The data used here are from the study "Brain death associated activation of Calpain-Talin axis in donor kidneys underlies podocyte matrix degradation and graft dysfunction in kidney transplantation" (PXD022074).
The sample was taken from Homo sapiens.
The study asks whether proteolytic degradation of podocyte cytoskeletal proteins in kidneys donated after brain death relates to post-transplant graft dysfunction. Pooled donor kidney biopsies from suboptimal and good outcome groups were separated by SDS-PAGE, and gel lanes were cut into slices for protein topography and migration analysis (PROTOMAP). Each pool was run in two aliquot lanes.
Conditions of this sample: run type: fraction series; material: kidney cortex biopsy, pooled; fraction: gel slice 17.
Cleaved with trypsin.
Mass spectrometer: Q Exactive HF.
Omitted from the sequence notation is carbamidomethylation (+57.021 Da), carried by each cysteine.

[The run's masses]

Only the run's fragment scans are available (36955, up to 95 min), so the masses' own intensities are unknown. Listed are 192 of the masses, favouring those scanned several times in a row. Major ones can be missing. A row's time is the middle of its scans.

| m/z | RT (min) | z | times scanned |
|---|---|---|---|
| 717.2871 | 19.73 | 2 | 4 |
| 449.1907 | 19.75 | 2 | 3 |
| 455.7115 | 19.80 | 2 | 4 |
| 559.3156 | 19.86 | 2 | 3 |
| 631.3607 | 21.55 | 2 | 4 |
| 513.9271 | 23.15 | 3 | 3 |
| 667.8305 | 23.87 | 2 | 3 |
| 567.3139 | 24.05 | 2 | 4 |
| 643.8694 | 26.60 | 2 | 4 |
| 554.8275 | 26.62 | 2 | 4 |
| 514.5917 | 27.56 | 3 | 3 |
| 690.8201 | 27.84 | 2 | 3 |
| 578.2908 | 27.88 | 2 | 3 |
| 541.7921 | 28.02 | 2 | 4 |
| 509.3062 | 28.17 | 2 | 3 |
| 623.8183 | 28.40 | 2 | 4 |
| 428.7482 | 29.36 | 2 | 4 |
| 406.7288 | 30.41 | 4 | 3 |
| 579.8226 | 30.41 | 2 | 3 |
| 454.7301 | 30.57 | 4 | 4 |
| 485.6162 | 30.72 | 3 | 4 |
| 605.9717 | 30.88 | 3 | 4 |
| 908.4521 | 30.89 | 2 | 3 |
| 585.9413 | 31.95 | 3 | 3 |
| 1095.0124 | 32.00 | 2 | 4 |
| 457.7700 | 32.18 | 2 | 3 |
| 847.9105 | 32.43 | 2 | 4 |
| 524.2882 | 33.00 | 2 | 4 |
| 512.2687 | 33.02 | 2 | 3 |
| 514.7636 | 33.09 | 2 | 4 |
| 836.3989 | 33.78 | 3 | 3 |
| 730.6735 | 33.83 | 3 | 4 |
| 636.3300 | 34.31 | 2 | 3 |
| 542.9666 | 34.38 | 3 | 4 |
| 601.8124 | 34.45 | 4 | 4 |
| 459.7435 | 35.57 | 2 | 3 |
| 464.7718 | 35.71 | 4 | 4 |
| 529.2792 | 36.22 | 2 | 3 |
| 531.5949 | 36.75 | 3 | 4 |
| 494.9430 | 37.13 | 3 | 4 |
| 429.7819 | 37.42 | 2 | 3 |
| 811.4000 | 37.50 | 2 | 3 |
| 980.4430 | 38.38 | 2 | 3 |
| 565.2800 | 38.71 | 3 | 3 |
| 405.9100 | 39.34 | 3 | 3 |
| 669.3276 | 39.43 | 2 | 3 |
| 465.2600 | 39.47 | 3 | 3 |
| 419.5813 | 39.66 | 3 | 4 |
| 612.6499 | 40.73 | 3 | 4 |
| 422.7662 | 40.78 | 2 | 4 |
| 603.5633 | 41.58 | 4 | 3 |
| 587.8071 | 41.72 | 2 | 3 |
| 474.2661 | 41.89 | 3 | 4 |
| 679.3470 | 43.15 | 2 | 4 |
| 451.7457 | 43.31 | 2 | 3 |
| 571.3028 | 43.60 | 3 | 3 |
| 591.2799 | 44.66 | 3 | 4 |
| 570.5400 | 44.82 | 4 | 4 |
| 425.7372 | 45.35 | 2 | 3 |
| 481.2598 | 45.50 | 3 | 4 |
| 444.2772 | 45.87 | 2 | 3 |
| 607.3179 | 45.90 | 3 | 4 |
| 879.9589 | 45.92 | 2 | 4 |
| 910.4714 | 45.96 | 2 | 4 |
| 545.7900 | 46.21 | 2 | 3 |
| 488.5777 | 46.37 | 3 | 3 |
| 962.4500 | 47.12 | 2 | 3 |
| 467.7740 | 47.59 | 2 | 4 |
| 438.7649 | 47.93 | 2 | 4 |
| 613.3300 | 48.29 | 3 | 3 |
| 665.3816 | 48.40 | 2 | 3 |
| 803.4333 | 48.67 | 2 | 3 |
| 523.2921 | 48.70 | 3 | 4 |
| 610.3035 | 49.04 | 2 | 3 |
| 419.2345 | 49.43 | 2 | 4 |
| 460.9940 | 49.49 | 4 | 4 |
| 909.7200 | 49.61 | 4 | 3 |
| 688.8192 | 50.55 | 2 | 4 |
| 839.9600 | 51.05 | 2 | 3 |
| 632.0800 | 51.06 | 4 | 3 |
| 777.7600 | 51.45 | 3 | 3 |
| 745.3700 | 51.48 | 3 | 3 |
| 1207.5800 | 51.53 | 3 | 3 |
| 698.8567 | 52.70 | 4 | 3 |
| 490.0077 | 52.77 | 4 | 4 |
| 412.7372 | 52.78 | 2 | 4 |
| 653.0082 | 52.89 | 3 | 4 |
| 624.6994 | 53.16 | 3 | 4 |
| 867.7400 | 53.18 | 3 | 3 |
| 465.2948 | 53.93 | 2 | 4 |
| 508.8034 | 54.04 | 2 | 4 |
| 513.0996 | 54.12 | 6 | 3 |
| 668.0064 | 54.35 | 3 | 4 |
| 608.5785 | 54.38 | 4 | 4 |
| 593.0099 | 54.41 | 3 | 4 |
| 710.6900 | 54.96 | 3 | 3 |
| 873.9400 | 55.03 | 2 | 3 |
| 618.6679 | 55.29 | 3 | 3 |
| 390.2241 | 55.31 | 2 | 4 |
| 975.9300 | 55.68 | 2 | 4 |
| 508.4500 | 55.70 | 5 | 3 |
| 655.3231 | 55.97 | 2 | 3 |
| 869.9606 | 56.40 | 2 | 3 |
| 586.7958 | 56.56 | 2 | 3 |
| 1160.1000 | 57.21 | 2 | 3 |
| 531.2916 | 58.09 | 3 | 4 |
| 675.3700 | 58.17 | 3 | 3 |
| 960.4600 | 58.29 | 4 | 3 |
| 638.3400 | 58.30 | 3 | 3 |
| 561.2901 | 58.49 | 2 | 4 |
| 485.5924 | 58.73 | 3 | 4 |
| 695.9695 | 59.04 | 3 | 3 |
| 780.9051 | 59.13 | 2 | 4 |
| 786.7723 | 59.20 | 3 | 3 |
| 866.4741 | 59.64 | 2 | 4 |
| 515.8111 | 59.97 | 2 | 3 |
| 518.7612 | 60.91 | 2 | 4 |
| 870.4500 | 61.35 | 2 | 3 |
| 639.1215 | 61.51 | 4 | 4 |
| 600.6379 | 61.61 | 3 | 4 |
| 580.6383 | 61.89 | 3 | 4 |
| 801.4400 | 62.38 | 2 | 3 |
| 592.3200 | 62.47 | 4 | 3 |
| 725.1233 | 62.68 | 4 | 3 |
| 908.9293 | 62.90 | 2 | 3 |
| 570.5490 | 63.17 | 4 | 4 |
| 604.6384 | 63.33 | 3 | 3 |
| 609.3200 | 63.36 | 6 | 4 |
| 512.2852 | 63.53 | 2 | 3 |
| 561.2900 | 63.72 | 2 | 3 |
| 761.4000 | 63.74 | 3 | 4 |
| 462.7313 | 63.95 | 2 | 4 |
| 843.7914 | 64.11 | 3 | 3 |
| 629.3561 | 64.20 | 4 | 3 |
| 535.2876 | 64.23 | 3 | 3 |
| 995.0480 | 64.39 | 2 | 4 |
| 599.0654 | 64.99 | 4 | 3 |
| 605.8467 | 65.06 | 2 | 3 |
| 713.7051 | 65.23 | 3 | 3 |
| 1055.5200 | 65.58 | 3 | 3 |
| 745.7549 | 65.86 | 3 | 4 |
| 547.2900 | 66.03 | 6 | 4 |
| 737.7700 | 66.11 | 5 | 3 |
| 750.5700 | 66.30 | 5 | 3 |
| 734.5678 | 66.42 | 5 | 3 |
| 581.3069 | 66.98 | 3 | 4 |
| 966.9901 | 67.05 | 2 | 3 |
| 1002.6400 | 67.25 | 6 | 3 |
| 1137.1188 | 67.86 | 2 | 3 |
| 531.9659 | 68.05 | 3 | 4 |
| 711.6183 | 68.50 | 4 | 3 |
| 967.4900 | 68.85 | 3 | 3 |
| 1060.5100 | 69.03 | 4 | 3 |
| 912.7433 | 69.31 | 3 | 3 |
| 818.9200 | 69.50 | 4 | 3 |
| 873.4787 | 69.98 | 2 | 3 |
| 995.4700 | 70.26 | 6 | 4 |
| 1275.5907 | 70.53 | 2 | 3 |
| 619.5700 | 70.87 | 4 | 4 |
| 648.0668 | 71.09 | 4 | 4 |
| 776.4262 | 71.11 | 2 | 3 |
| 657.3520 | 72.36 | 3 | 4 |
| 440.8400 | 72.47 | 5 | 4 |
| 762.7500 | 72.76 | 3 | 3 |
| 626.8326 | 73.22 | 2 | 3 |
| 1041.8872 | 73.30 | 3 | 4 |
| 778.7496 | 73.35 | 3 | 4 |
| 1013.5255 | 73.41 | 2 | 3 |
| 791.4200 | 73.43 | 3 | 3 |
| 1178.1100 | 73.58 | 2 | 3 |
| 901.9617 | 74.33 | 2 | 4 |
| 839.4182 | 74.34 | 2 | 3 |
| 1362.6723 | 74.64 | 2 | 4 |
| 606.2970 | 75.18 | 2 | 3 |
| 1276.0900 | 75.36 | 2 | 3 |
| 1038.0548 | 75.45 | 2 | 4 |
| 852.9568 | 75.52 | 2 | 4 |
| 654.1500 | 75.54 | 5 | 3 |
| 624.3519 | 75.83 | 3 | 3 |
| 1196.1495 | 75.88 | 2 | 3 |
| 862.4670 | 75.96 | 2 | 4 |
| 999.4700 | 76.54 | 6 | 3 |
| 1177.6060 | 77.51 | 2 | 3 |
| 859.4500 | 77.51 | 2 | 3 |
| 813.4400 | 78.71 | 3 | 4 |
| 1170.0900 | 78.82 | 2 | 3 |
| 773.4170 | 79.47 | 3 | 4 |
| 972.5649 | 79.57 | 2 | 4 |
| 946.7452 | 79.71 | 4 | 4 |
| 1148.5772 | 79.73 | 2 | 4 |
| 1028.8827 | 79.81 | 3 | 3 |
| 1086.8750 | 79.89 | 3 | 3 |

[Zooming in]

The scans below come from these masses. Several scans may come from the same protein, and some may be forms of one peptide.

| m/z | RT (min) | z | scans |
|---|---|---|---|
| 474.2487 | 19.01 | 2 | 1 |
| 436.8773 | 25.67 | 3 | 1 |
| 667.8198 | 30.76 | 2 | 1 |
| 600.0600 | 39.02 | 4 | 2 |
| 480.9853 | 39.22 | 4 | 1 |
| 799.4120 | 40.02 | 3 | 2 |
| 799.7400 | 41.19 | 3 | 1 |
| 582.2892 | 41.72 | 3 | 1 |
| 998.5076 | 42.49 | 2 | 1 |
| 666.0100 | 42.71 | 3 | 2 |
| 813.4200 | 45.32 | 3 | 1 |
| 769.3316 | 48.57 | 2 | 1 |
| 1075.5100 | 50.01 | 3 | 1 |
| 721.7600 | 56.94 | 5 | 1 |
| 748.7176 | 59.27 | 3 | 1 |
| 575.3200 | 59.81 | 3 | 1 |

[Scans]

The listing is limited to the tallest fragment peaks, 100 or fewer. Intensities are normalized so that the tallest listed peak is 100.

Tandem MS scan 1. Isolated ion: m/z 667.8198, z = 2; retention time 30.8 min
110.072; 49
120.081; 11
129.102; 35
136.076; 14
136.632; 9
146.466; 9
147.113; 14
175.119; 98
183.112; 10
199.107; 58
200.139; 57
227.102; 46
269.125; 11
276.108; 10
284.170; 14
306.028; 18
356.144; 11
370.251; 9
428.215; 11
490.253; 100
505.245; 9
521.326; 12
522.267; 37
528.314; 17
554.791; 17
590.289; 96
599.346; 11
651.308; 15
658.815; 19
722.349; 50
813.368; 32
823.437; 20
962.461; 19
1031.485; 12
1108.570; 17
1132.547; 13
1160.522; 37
Best match: [+26.0157]-EAETRAEFAER (0.85) or other (0.15)
What each peak is: 120.081 = imm(F) | 175.119 = y1 | 199.107 = a2 | 227.102 = b2 | 356.144 = b3 | 490.253 = y8++ | 505.245 = y4-NH3 | 522.267 = y4 | 590.289 = y10++ | 651.308 = y5 | 658.815 = prec-H2O++ | 722.349 = y6 | 813.368 = b7 | 962.461 = y8-NH3 | 1031.485 = b9 | 1160.522 = b10

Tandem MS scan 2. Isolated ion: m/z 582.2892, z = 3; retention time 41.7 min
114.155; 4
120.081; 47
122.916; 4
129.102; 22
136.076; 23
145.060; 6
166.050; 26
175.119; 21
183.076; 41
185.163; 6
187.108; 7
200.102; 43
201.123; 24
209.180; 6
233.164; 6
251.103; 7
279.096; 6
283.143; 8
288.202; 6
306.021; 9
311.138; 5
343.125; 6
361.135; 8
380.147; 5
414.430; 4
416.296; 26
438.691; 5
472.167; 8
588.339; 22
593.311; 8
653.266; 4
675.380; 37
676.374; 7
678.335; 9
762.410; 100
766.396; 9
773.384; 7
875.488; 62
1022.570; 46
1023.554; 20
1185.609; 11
Best match: AQGSTDYFLSSGDKIR (0.99)
What each peak is: 120.081 = imm(F) | 136.076 = imm(Y) | 145.060 = int(GS) | 175.119 = y1 | 183.076 = b2-NH3 | 200.102 = b2 | 201.123 = int(LS) | 251.103 = int(DY-CO) | 279.096 = int(DY) | 283.143 = int(YF-CO) | 288.202 = y2 | 311.138 = int(YF) | 361.135 = int(GSTD) | 380.147 = int(TDY) | 416.296 = y3 | 588.339 = y5 | 593.311 = y10++ | 675.380 = y6 | 762.410 = y7 | 773.384 = y14++ | 875.488 = y8 | 1022.570 = y9 | 1185.609 = y10

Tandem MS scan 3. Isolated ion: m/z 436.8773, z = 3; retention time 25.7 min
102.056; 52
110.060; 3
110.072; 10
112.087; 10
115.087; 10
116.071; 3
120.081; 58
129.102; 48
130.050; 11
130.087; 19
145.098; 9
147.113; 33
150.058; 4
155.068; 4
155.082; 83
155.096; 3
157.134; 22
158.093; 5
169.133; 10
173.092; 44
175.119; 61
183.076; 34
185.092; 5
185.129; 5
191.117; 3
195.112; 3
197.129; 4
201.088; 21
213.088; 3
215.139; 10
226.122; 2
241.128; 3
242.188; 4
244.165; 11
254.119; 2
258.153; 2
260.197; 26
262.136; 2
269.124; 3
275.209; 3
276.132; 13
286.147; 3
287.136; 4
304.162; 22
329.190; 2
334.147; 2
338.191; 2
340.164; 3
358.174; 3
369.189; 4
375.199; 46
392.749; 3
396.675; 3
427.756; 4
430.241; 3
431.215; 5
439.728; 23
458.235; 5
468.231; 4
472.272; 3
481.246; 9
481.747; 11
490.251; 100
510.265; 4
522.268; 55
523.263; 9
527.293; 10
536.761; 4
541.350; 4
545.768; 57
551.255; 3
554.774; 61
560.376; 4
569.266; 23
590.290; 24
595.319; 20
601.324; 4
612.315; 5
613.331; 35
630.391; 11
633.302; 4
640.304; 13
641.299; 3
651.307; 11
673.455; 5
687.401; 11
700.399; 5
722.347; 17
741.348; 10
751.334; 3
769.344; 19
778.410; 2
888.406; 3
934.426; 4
Compared with scan 1, the neutral mass is about 26.01 Da lighter. Shared peaks include that scan's y1, y4, y5, y6, y8++ and y10++. Moved by the same mass: that scan's b2 to 201.088.
Best match: EAETRAEFAER (0.99)
What each peak is: 102.056 = a1 | 112.087 = imm(R-NH3) | 120.081 = imm(F) | 158.093 = y1-NH3 | 173.092 = a2 | 175.119 = y1 | 183.076 = b2-H2O | 201.088 = b2 | 287.136 = y2-NH3 | 304.162 = y2 | 358.174 = y3-NH3 | 375.199 = y3 | 431.215 = y7-NH3++ | 439.728 = y7++ | 458.235 = int(AETR) | 481.246 = y8-H2O++ | 481.747 = y8-H2O++ iso1 | 490.251 = y8++ | 522.268 = y4 | 545.768 = y9-H2O++ | 554.774 = y9++ | 569.266 = b5-H2O | 590.290 = y10++ | 633.302 = y5-H2O | 640.304 = b6-H2O | 651.307 = y5 | 722.347 = y6 | 769.344 = b7-H2O | 934.426 = b8

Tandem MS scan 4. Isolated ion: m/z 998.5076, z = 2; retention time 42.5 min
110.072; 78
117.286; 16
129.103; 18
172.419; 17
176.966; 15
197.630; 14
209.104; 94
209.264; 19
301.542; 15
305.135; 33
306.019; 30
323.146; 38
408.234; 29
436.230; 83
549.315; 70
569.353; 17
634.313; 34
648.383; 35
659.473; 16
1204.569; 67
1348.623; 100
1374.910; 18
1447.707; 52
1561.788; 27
Best match: HANLLVGSPSALSDQTTER (0.90)
What each peak is: 110.072 = imm(H) | 209.104 = b2 | 305.135 = b3-H2O | 323.146 = b3 | 408.234 = a4 | 436.230 = b4 | 549.315 = b5 | 634.313 = y5 | 648.383 = b6 | 1204.569 = y11 | 1348.623 = y13 | 1447.707 = y14

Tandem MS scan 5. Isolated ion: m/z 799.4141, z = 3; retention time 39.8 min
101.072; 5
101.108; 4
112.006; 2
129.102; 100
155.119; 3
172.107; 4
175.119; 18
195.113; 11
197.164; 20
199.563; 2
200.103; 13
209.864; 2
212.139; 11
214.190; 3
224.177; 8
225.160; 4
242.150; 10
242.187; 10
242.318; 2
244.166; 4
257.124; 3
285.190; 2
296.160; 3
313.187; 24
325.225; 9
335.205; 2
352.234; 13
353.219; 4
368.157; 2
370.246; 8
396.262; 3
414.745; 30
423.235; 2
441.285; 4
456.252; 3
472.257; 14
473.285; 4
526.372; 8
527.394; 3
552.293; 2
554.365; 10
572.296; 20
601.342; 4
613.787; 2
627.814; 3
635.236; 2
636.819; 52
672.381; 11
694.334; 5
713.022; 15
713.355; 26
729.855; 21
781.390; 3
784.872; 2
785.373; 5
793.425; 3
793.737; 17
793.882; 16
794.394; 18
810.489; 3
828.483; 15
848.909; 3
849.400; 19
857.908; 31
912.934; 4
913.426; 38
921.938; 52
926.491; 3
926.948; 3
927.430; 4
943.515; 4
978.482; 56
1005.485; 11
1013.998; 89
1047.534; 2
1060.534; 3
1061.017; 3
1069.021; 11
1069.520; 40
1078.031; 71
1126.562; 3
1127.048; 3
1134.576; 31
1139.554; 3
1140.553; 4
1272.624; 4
Best match: KIQALQQQADEAEDRAQGLQR (0.99)
What each peak is: 101.072 = imm(Q) | 101.108 = a1 | 172.107 = int(QA-CO) | 175.119 = y1 | 200.103 = int(QA) | 212.139 = b4-H2O++ | 214.190 = a2 | 224.177 = b2-H2O | 225.160 = b2-NH3 | 242.150 = int(IQ) | 242.187 = b2 | 257.124 = int(QQ) | 313.187 = int(IQA) | 352.234 = b3-H2O | 353.219 = b3-NH3 | 370.246 = b3 | 414.745 = y7++ | 441.285 = b4 | 456.252 = y4-NH3 | 472.257 = y8++ | 473.285 = y4 | 526.372 = a5 | 554.365 = b5 | 572.296 = y10++ | 601.342 = y5 | 627.814 = y11-H2O++ | 636.819 = y11++ | 672.381 = y6 | 694.334 = y12++ | 729.855 = y13++ | 784.872 = b14++ | 785.373 = y14-NH3++ | 793.737 = prec-NH3+++ | 793.882 = y14++ | 810.489 = b7 | 828.483 = y7 | 848.909 = y15-H2O++ | 849.400 = y15-NH3++ | 857.908 = y15++ | 912.934 = y16-H2O++ | 913.426 = y16-NH3++ | 921.938 = y16++ | 926.491 = y8-NH3 | 943.515 = y8 | 978.482 = y17++ | 1005.485 = y18-NH3++ | 1013.998 = y18++ | 1047.534 = b19++ | 1069.021 = y19-H2O++ | 1069.520 = y19-NH3++ | 1078.031 = y19++ | 1126.562 = y10-NH3 | 1134.576 = y20++ | 1272.624 = y11

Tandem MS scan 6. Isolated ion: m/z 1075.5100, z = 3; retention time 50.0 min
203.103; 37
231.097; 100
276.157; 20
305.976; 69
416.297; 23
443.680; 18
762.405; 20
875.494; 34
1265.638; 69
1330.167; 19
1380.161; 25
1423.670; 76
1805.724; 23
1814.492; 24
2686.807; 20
Best match: TEFSTQ[+0.9840]EEEQLRAQGSTDYFLSSGDKIR as its M+1 isotope (0.20) or TEFSTQEEEQLRAQ[+0.9840]GSTDYFLSSGDKIR as its M+1 isotope (0.20) or TEFSTQEEEQ[+0.9840]LRAQGSTDYFLSSGDKIR as its M+1 isotope (0.20) or other (0.40)
What each peak is for the leading candidate: 203.103 = a2 | 231.097 = b2 | 416.297 = y3 | 762.405 = y7 | 875.494 = y8 | 1380.161 = y24++ | 1423.670 = y25++

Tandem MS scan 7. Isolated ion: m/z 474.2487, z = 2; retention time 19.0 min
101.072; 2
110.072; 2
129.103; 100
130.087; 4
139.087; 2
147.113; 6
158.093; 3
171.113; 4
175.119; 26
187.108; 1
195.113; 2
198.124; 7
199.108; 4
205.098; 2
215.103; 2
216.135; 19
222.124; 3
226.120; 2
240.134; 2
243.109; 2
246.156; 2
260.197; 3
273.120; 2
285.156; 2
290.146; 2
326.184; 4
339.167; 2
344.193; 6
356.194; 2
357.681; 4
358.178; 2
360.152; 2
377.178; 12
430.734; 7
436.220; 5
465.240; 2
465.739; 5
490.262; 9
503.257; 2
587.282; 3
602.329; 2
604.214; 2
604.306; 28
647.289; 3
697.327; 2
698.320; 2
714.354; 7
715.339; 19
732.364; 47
Best match: SKQNLSDR (0.99)
What each peak is: 101.072 = imm(Q) | 158.093 = y1-NH3 | 175.119 = y1 | 198.124 = b2-H2O | 199.108 = b2-NH3 | 216.135 = b2 | 243.109 = int(QN) | 273.120 = y2-NH3 | 290.146 = y2 | 326.184 = b3-H2O | 344.193 = b3 | 356.194 = int(QNL) | 357.681 = y6-H2O++ | 360.152 = y3-NH3 | 377.178 = y3 | 430.734 = y7++ | 465.240 = prec-H2O++ | 465.739 = prec-NH3++ | 490.262 = y4 | 587.282 = y5-NH3 | 604.306 = y5 | 714.354 = y6-H2O | 715.339 = y6-NH3 | 732.364 = y6

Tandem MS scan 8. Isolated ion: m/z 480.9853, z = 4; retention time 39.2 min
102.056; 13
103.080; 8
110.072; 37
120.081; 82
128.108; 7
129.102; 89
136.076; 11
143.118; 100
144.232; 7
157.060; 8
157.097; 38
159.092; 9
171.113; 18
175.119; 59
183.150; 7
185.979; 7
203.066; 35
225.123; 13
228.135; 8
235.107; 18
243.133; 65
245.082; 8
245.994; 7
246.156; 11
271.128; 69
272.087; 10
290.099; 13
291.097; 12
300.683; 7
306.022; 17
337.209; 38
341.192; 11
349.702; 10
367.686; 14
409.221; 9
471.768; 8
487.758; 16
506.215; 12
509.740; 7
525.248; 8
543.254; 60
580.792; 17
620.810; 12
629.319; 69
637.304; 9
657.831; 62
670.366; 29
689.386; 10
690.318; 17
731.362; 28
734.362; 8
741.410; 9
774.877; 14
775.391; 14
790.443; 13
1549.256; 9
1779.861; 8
Best match: AVSDSFGPGEWDDRKVR (0.99)
What each peak is: 102.056 = imm(E) | 120.081 = imm(F) | 143.118 = a2 | 159.092 = imm(W) | 171.113 = b2 | 175.119 = y1 | 272.087 = int(SDS-H2O) | 290.099 = int(SDS) | 337.209 = y5++ | 487.758 = y7++ | 580.792 = y9++ | 620.810 = y10-NH3++ | 629.319 = y10++ | 657.831 = y11++ | 731.362 = y12++ | 774.877 = y13++

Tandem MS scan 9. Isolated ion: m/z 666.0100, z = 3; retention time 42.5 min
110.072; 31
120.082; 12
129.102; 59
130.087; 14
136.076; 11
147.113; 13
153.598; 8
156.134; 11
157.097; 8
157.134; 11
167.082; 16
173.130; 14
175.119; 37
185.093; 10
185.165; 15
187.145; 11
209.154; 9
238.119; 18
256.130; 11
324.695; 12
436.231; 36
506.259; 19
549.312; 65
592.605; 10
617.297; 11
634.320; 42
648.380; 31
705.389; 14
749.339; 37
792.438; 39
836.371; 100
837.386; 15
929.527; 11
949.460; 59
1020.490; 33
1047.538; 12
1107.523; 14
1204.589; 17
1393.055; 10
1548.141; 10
Same neutral mass as scan 4, in a different charge state and at about the same time. Recurring here: scan 4's b4, b5, b6, y5 and y11.
Best match: HANLLVGSPSALSDQTTER (0.99)
What each peak is: 110.072 = imm(H) | 129.102 = int(VG-CO) | 157.097 = int(VG) | 167.082 = int(SP-H2O) | 175.119 = y1 | 185.093 = int(SP) | 238.119 = int(PSA-H2O) | 256.130 = int(PSA) | 324.695 = b6++ | 436.231 = b4 | 506.259 = y4 | 549.312 = b5 | 617.297 = y5-NH3 | 634.320 = y5 | 648.380 = b6 | 749.339 = y6 | 792.438 = b8 | 836.371 = y7 | 949.460 = y8 | 1020.490 = y9 | 1047.538 = b11 | 1107.523 = y10 | 1204.589 = y11

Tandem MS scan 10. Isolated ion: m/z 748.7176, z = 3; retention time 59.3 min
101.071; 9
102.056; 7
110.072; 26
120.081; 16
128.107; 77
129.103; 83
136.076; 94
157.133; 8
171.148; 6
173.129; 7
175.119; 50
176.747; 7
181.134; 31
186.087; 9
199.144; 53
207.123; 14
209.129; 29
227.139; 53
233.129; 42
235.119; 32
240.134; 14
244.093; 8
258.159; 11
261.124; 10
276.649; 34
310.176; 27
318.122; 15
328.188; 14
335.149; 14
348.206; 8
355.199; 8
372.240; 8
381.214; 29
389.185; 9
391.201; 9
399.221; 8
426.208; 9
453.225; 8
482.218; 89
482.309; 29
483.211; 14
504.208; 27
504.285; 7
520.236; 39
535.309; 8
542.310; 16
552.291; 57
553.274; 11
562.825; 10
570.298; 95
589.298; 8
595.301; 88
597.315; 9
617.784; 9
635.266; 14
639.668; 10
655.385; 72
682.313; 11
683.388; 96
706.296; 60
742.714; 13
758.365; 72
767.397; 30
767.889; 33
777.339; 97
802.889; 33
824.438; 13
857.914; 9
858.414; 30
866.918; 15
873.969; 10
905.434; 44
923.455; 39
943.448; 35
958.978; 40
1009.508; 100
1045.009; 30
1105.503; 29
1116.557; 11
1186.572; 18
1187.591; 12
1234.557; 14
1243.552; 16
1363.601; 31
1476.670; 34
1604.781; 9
Best match: [+42.0106]-LATALQKLEEAEKAADESER (0.80) or other (0.20)
What each peak is: 101.071 = imm(Q) | 102.056 = imm(E) | 128.107 = a1 | 175.119 = y1 | 199.144 = a2 | 209.129 = b2-H2O | 227.139 = b2 | 310.176 = b3-H2O | 328.188 = b3 | 381.214 = b4-H2O | 391.201 = y3 | 399.221 = b4 | 453.225 = y8++ | 520.236 = y4 | 597.315 = b11-NH3++ | 617.784 = y11++ | 635.266 = y5 | 682.313 = y12++ | 706.296 = y6 | 742.714 = prec-H2O+++ | 777.339 = y7 | 802.889 = y14++ | 857.914 = y15-H2O++ | 858.414 = y15-NH3++ | 866.918 = y15++ | 905.434 = y8 | 923.455 = y16++ | 958.978 = y17++ | 1009.508 = y18++ | 1045.009 = y19++ | 1105.503 = y10 | 1234.557 = y11 | 1363.601 = y12 | 1476.670 = y13 | 1604.781 = y14

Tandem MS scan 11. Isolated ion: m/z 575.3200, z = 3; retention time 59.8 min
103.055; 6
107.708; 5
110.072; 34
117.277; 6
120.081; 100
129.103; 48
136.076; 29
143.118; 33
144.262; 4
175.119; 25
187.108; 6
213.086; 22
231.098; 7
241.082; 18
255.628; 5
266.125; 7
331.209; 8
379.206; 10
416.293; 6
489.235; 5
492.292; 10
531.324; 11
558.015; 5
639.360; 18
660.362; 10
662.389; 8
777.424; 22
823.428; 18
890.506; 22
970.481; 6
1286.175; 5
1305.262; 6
Best match: no confident match

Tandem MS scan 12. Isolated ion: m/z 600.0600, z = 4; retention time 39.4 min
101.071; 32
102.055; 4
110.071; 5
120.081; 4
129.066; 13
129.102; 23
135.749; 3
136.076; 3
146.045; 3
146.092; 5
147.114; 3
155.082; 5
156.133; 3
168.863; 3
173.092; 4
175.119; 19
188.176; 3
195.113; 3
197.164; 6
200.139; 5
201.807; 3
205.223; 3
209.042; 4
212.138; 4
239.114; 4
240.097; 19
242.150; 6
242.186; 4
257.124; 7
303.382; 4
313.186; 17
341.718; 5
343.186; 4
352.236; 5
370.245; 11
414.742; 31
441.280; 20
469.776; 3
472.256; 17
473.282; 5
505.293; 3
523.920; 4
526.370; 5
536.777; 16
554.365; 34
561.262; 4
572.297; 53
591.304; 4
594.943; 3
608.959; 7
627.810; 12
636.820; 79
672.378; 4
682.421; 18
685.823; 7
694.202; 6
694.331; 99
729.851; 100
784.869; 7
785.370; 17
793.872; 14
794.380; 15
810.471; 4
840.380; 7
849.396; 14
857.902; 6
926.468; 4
Best match: KIQALQQQADEAEDRAQGLQR as its M+1 isotope (0.90)
What each peak is: 101.071 = imm(Q) | 102.055 = imm(E) | 175.119 = y1 | 212.138 = b4-H2O++ | 242.150 = int(IQ) | 242.186 = b2 | 257.124 = int(QQ) | 313.186 = int(IQA) | 341.718 = b6++ | 352.236 = b3-H2O | 370.245 = b3 | 414.742 = y7++ | 441.280 = b4 | 469.776 = b8++ | 472.256 = y8++ | 473.282 = y4 | 505.293 = b9++ | 526.370 = a5 | 536.777 = y9++ | 554.365 = b5 | 572.297 = y10++ | 627.810 = y11-H2O++ | 636.820 = y11++ | 672.378 = y6 | 682.421 = b6 | 685.823 = y12-NH3++ | 694.331 = y12++ | 729.851 = y13++ | 785.370 = y14-NH3++ | 793.872 = y14++ | 794.380 = y14++ iso1 | 849.396 = y15-NH3++ | 857.902 = y15++ | 926.468 = y8-NH3

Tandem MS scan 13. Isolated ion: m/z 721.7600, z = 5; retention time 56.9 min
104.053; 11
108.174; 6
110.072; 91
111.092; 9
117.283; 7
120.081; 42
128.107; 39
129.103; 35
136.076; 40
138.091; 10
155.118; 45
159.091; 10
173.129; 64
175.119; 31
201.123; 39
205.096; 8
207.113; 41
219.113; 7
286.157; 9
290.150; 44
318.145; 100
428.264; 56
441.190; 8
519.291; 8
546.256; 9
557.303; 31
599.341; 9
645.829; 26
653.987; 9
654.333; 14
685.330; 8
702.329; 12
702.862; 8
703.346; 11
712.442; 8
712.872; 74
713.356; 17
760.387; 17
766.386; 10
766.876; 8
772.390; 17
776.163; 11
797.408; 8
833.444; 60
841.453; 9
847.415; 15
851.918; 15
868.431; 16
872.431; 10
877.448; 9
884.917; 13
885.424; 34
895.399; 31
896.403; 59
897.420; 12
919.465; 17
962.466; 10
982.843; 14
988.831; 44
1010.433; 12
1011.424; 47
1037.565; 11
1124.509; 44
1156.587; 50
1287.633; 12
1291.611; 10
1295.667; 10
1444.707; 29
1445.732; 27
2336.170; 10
Best match: VTMATHPDGFR[+0.9840]LEGPLAAAHSPGPCTVLYEGPVR (0.20) or VTMATHPDGFRLEGPLAAAHSPGPCTVLYEGPVR as its M+1 isotope (0.15) or other (0.65)
Either deamidation, or the instrument picked a heavier isotope.
What each peak is for the leading candidate: 104.053 = imm(M) | 110.072 = imm(H) | 120.081 = imm(F) | 136.076 = imm(Y) | 173.129 = a2 | 175.119 = y1 | 201.123 = b2 | 428.264 = y4 | 441.190 = int(MATH) | 557.303 = y5 | 645.829 = y11++ | 703.346 = y6-NH3 | 766.386 = y14++ | 772.390 = b23+++ | 833.444 = y7 | 897.420 = y17-NH3++ | 962.466 = b28+++ | 988.831 = y28+++ | 1444.707 = y13

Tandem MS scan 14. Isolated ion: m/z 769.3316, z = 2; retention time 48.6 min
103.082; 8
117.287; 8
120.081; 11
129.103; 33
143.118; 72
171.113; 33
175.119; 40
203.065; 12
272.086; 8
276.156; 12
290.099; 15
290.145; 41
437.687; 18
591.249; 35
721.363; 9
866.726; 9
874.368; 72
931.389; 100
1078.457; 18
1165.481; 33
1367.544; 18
Relative to scan 8, the neutral mass is about 383.26 Da lighter. Recurring here: scan 8's b2 and y1. Shifted by that mass, divided by the ion's charge: scan 8's y10++ to 437.687 (y7++ here).
Best match: AVSDSFGPGEWDDR (0.99)
What each peak is: 120.081 = imm(F) | 143.118 = a2 | 171.113 = b2 | 175.119 = y1 | 203.065 = int(SD) | 272.086 = int(SDS-H2O) | 290.099 = int(SDS) | 290.145 = y2 | 437.687 = y7++ | 591.249 = y4 | 874.368 = y7 | 931.389 = y8 | 1078.457 = y9 | 1165.481 = y10 | 1367.544 = y12

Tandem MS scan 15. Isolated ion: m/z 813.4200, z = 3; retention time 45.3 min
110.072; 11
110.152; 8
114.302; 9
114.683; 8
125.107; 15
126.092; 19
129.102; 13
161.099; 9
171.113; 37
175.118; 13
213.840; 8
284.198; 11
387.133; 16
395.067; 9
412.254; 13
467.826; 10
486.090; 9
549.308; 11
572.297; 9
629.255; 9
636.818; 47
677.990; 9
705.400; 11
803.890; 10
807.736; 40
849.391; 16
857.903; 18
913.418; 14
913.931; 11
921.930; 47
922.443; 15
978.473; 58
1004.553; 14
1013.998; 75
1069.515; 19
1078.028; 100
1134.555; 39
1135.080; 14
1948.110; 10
Best match: [+42.0106]-KIQALQQQADEAEDRAQGLQR (0.40) or other (0.60)
What each peak is: 171.113 = b1 | 175.118 = y1 | 284.198 = b2 | 412.254 = b3 | 572.297 = y10++ | 636.818 = y11++ | 807.736 = prec-NH3+++ | 849.391 = y15-NH3++ | 857.903 = y15++ | 913.418 = y16-NH3++ | 921.930 = y16++ | 978.473 = y17++ | 1013.998 = y18++ | 1069.515 = y19-NH3++ | 1078.028 = y19++ | 1134.555 = y20++

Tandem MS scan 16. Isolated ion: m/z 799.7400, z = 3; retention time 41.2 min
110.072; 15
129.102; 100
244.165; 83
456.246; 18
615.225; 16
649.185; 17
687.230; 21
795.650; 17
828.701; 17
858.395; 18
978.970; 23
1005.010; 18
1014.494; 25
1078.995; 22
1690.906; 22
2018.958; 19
Best match: KIQALQQ[+0.9840]QADEAEDRAQGLQR (0.15) or KIQALQQQADEAEDRAQ[+0.9840]GLQR (0.15) or KIQALQQQ[+0.9840]ADEAEDRAQGLQR (0.10) or KIQALQQQADEAEDRAQGLQ[+0.9840]R (0.10) or other (0.50)
Localization is not certain.
What each peak is for the leading candidate: 858.395 = y15++ | 978.970 = y17++ | 1014.494 = y18++

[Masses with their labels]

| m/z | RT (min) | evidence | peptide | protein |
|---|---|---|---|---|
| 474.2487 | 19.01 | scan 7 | SKQNLSDR | PHYHD1 |
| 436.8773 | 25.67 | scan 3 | EAETRAEFAER | TPM4 (or a close relative) |
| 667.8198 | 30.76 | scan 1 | [+26.0157]-EAETRAEFAER | TPM4 (or a close relative) |
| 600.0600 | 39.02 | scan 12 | KIQALQQQADEAEDRAQGLQR as its M+1 isotope | TPM4 |
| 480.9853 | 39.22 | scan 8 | AVSDSFGPGEWDDRKVR | TMBIM1 |
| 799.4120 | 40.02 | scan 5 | KIQALQQQADEAEDRAQGLQR | TPM4 |
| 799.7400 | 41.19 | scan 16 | KIQALQQ[+0.9840]QADEAEDRAQGLQR (only a guess) | TPM4, if the peptide is right |
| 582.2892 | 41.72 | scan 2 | AQGSTDYFLSSGDKIR | PHYHD1 |
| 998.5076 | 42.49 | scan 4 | HANLLVGSPSALSDQTTER | ASPDH |
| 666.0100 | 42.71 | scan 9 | HANLLVGSPSALSDQTTER | ASPDH |
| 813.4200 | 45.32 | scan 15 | [+42.0106]-KIQALQQQADEAEDRAQGLQR (only a guess) | TPM4, if the peptide is right |
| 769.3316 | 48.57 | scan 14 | AVSDSFGPGEWDDR | TMBIM1 |
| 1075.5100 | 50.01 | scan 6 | TEFSTQ[+0.9840]EEEQLRAQGSTDYFLSSGDKIR as its M+1 isotope (only a guess) | PHYHD1, if the peptide is right |
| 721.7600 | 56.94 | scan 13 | VTMATHPDGFR[+0.9840]LEGPLAAAHSPGPCTVLYEGPVR (only a guess) | ASPDH, if the peptide is right |
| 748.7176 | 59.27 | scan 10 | [+42.0106]-LATALQKLEEAEKAADESER (uncertain) | TPM4 (or a close relative), if the peptide is right |
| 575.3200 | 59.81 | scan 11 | not assigned | - |

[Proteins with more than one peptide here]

- Scans 1, 3, 5 and 12: 2 peptides of Tropomyosin alpha-4 chain (TPM4, P67936). These scans cover residues 13-33 and 198-208 of its 248 residues. 1 of the peptides could also come from a close relative. Scans 10, 15 and 16 may belong here too.
- Scans 2 and 7: 2 peptides of Phytanoyl-CoA dioxygenase domain-containing protein 1 (PHYHD1, Q5SRE7). These scans cover residues 63-78 and 248-255 of its 291 residues. Scan 6 may belong here too.
- Scans 8 and 14: 2 peptides of Protein lifeguard 3 (TMBIM1, Q969X1). These scans cover residues 79-95 of its 311 residues.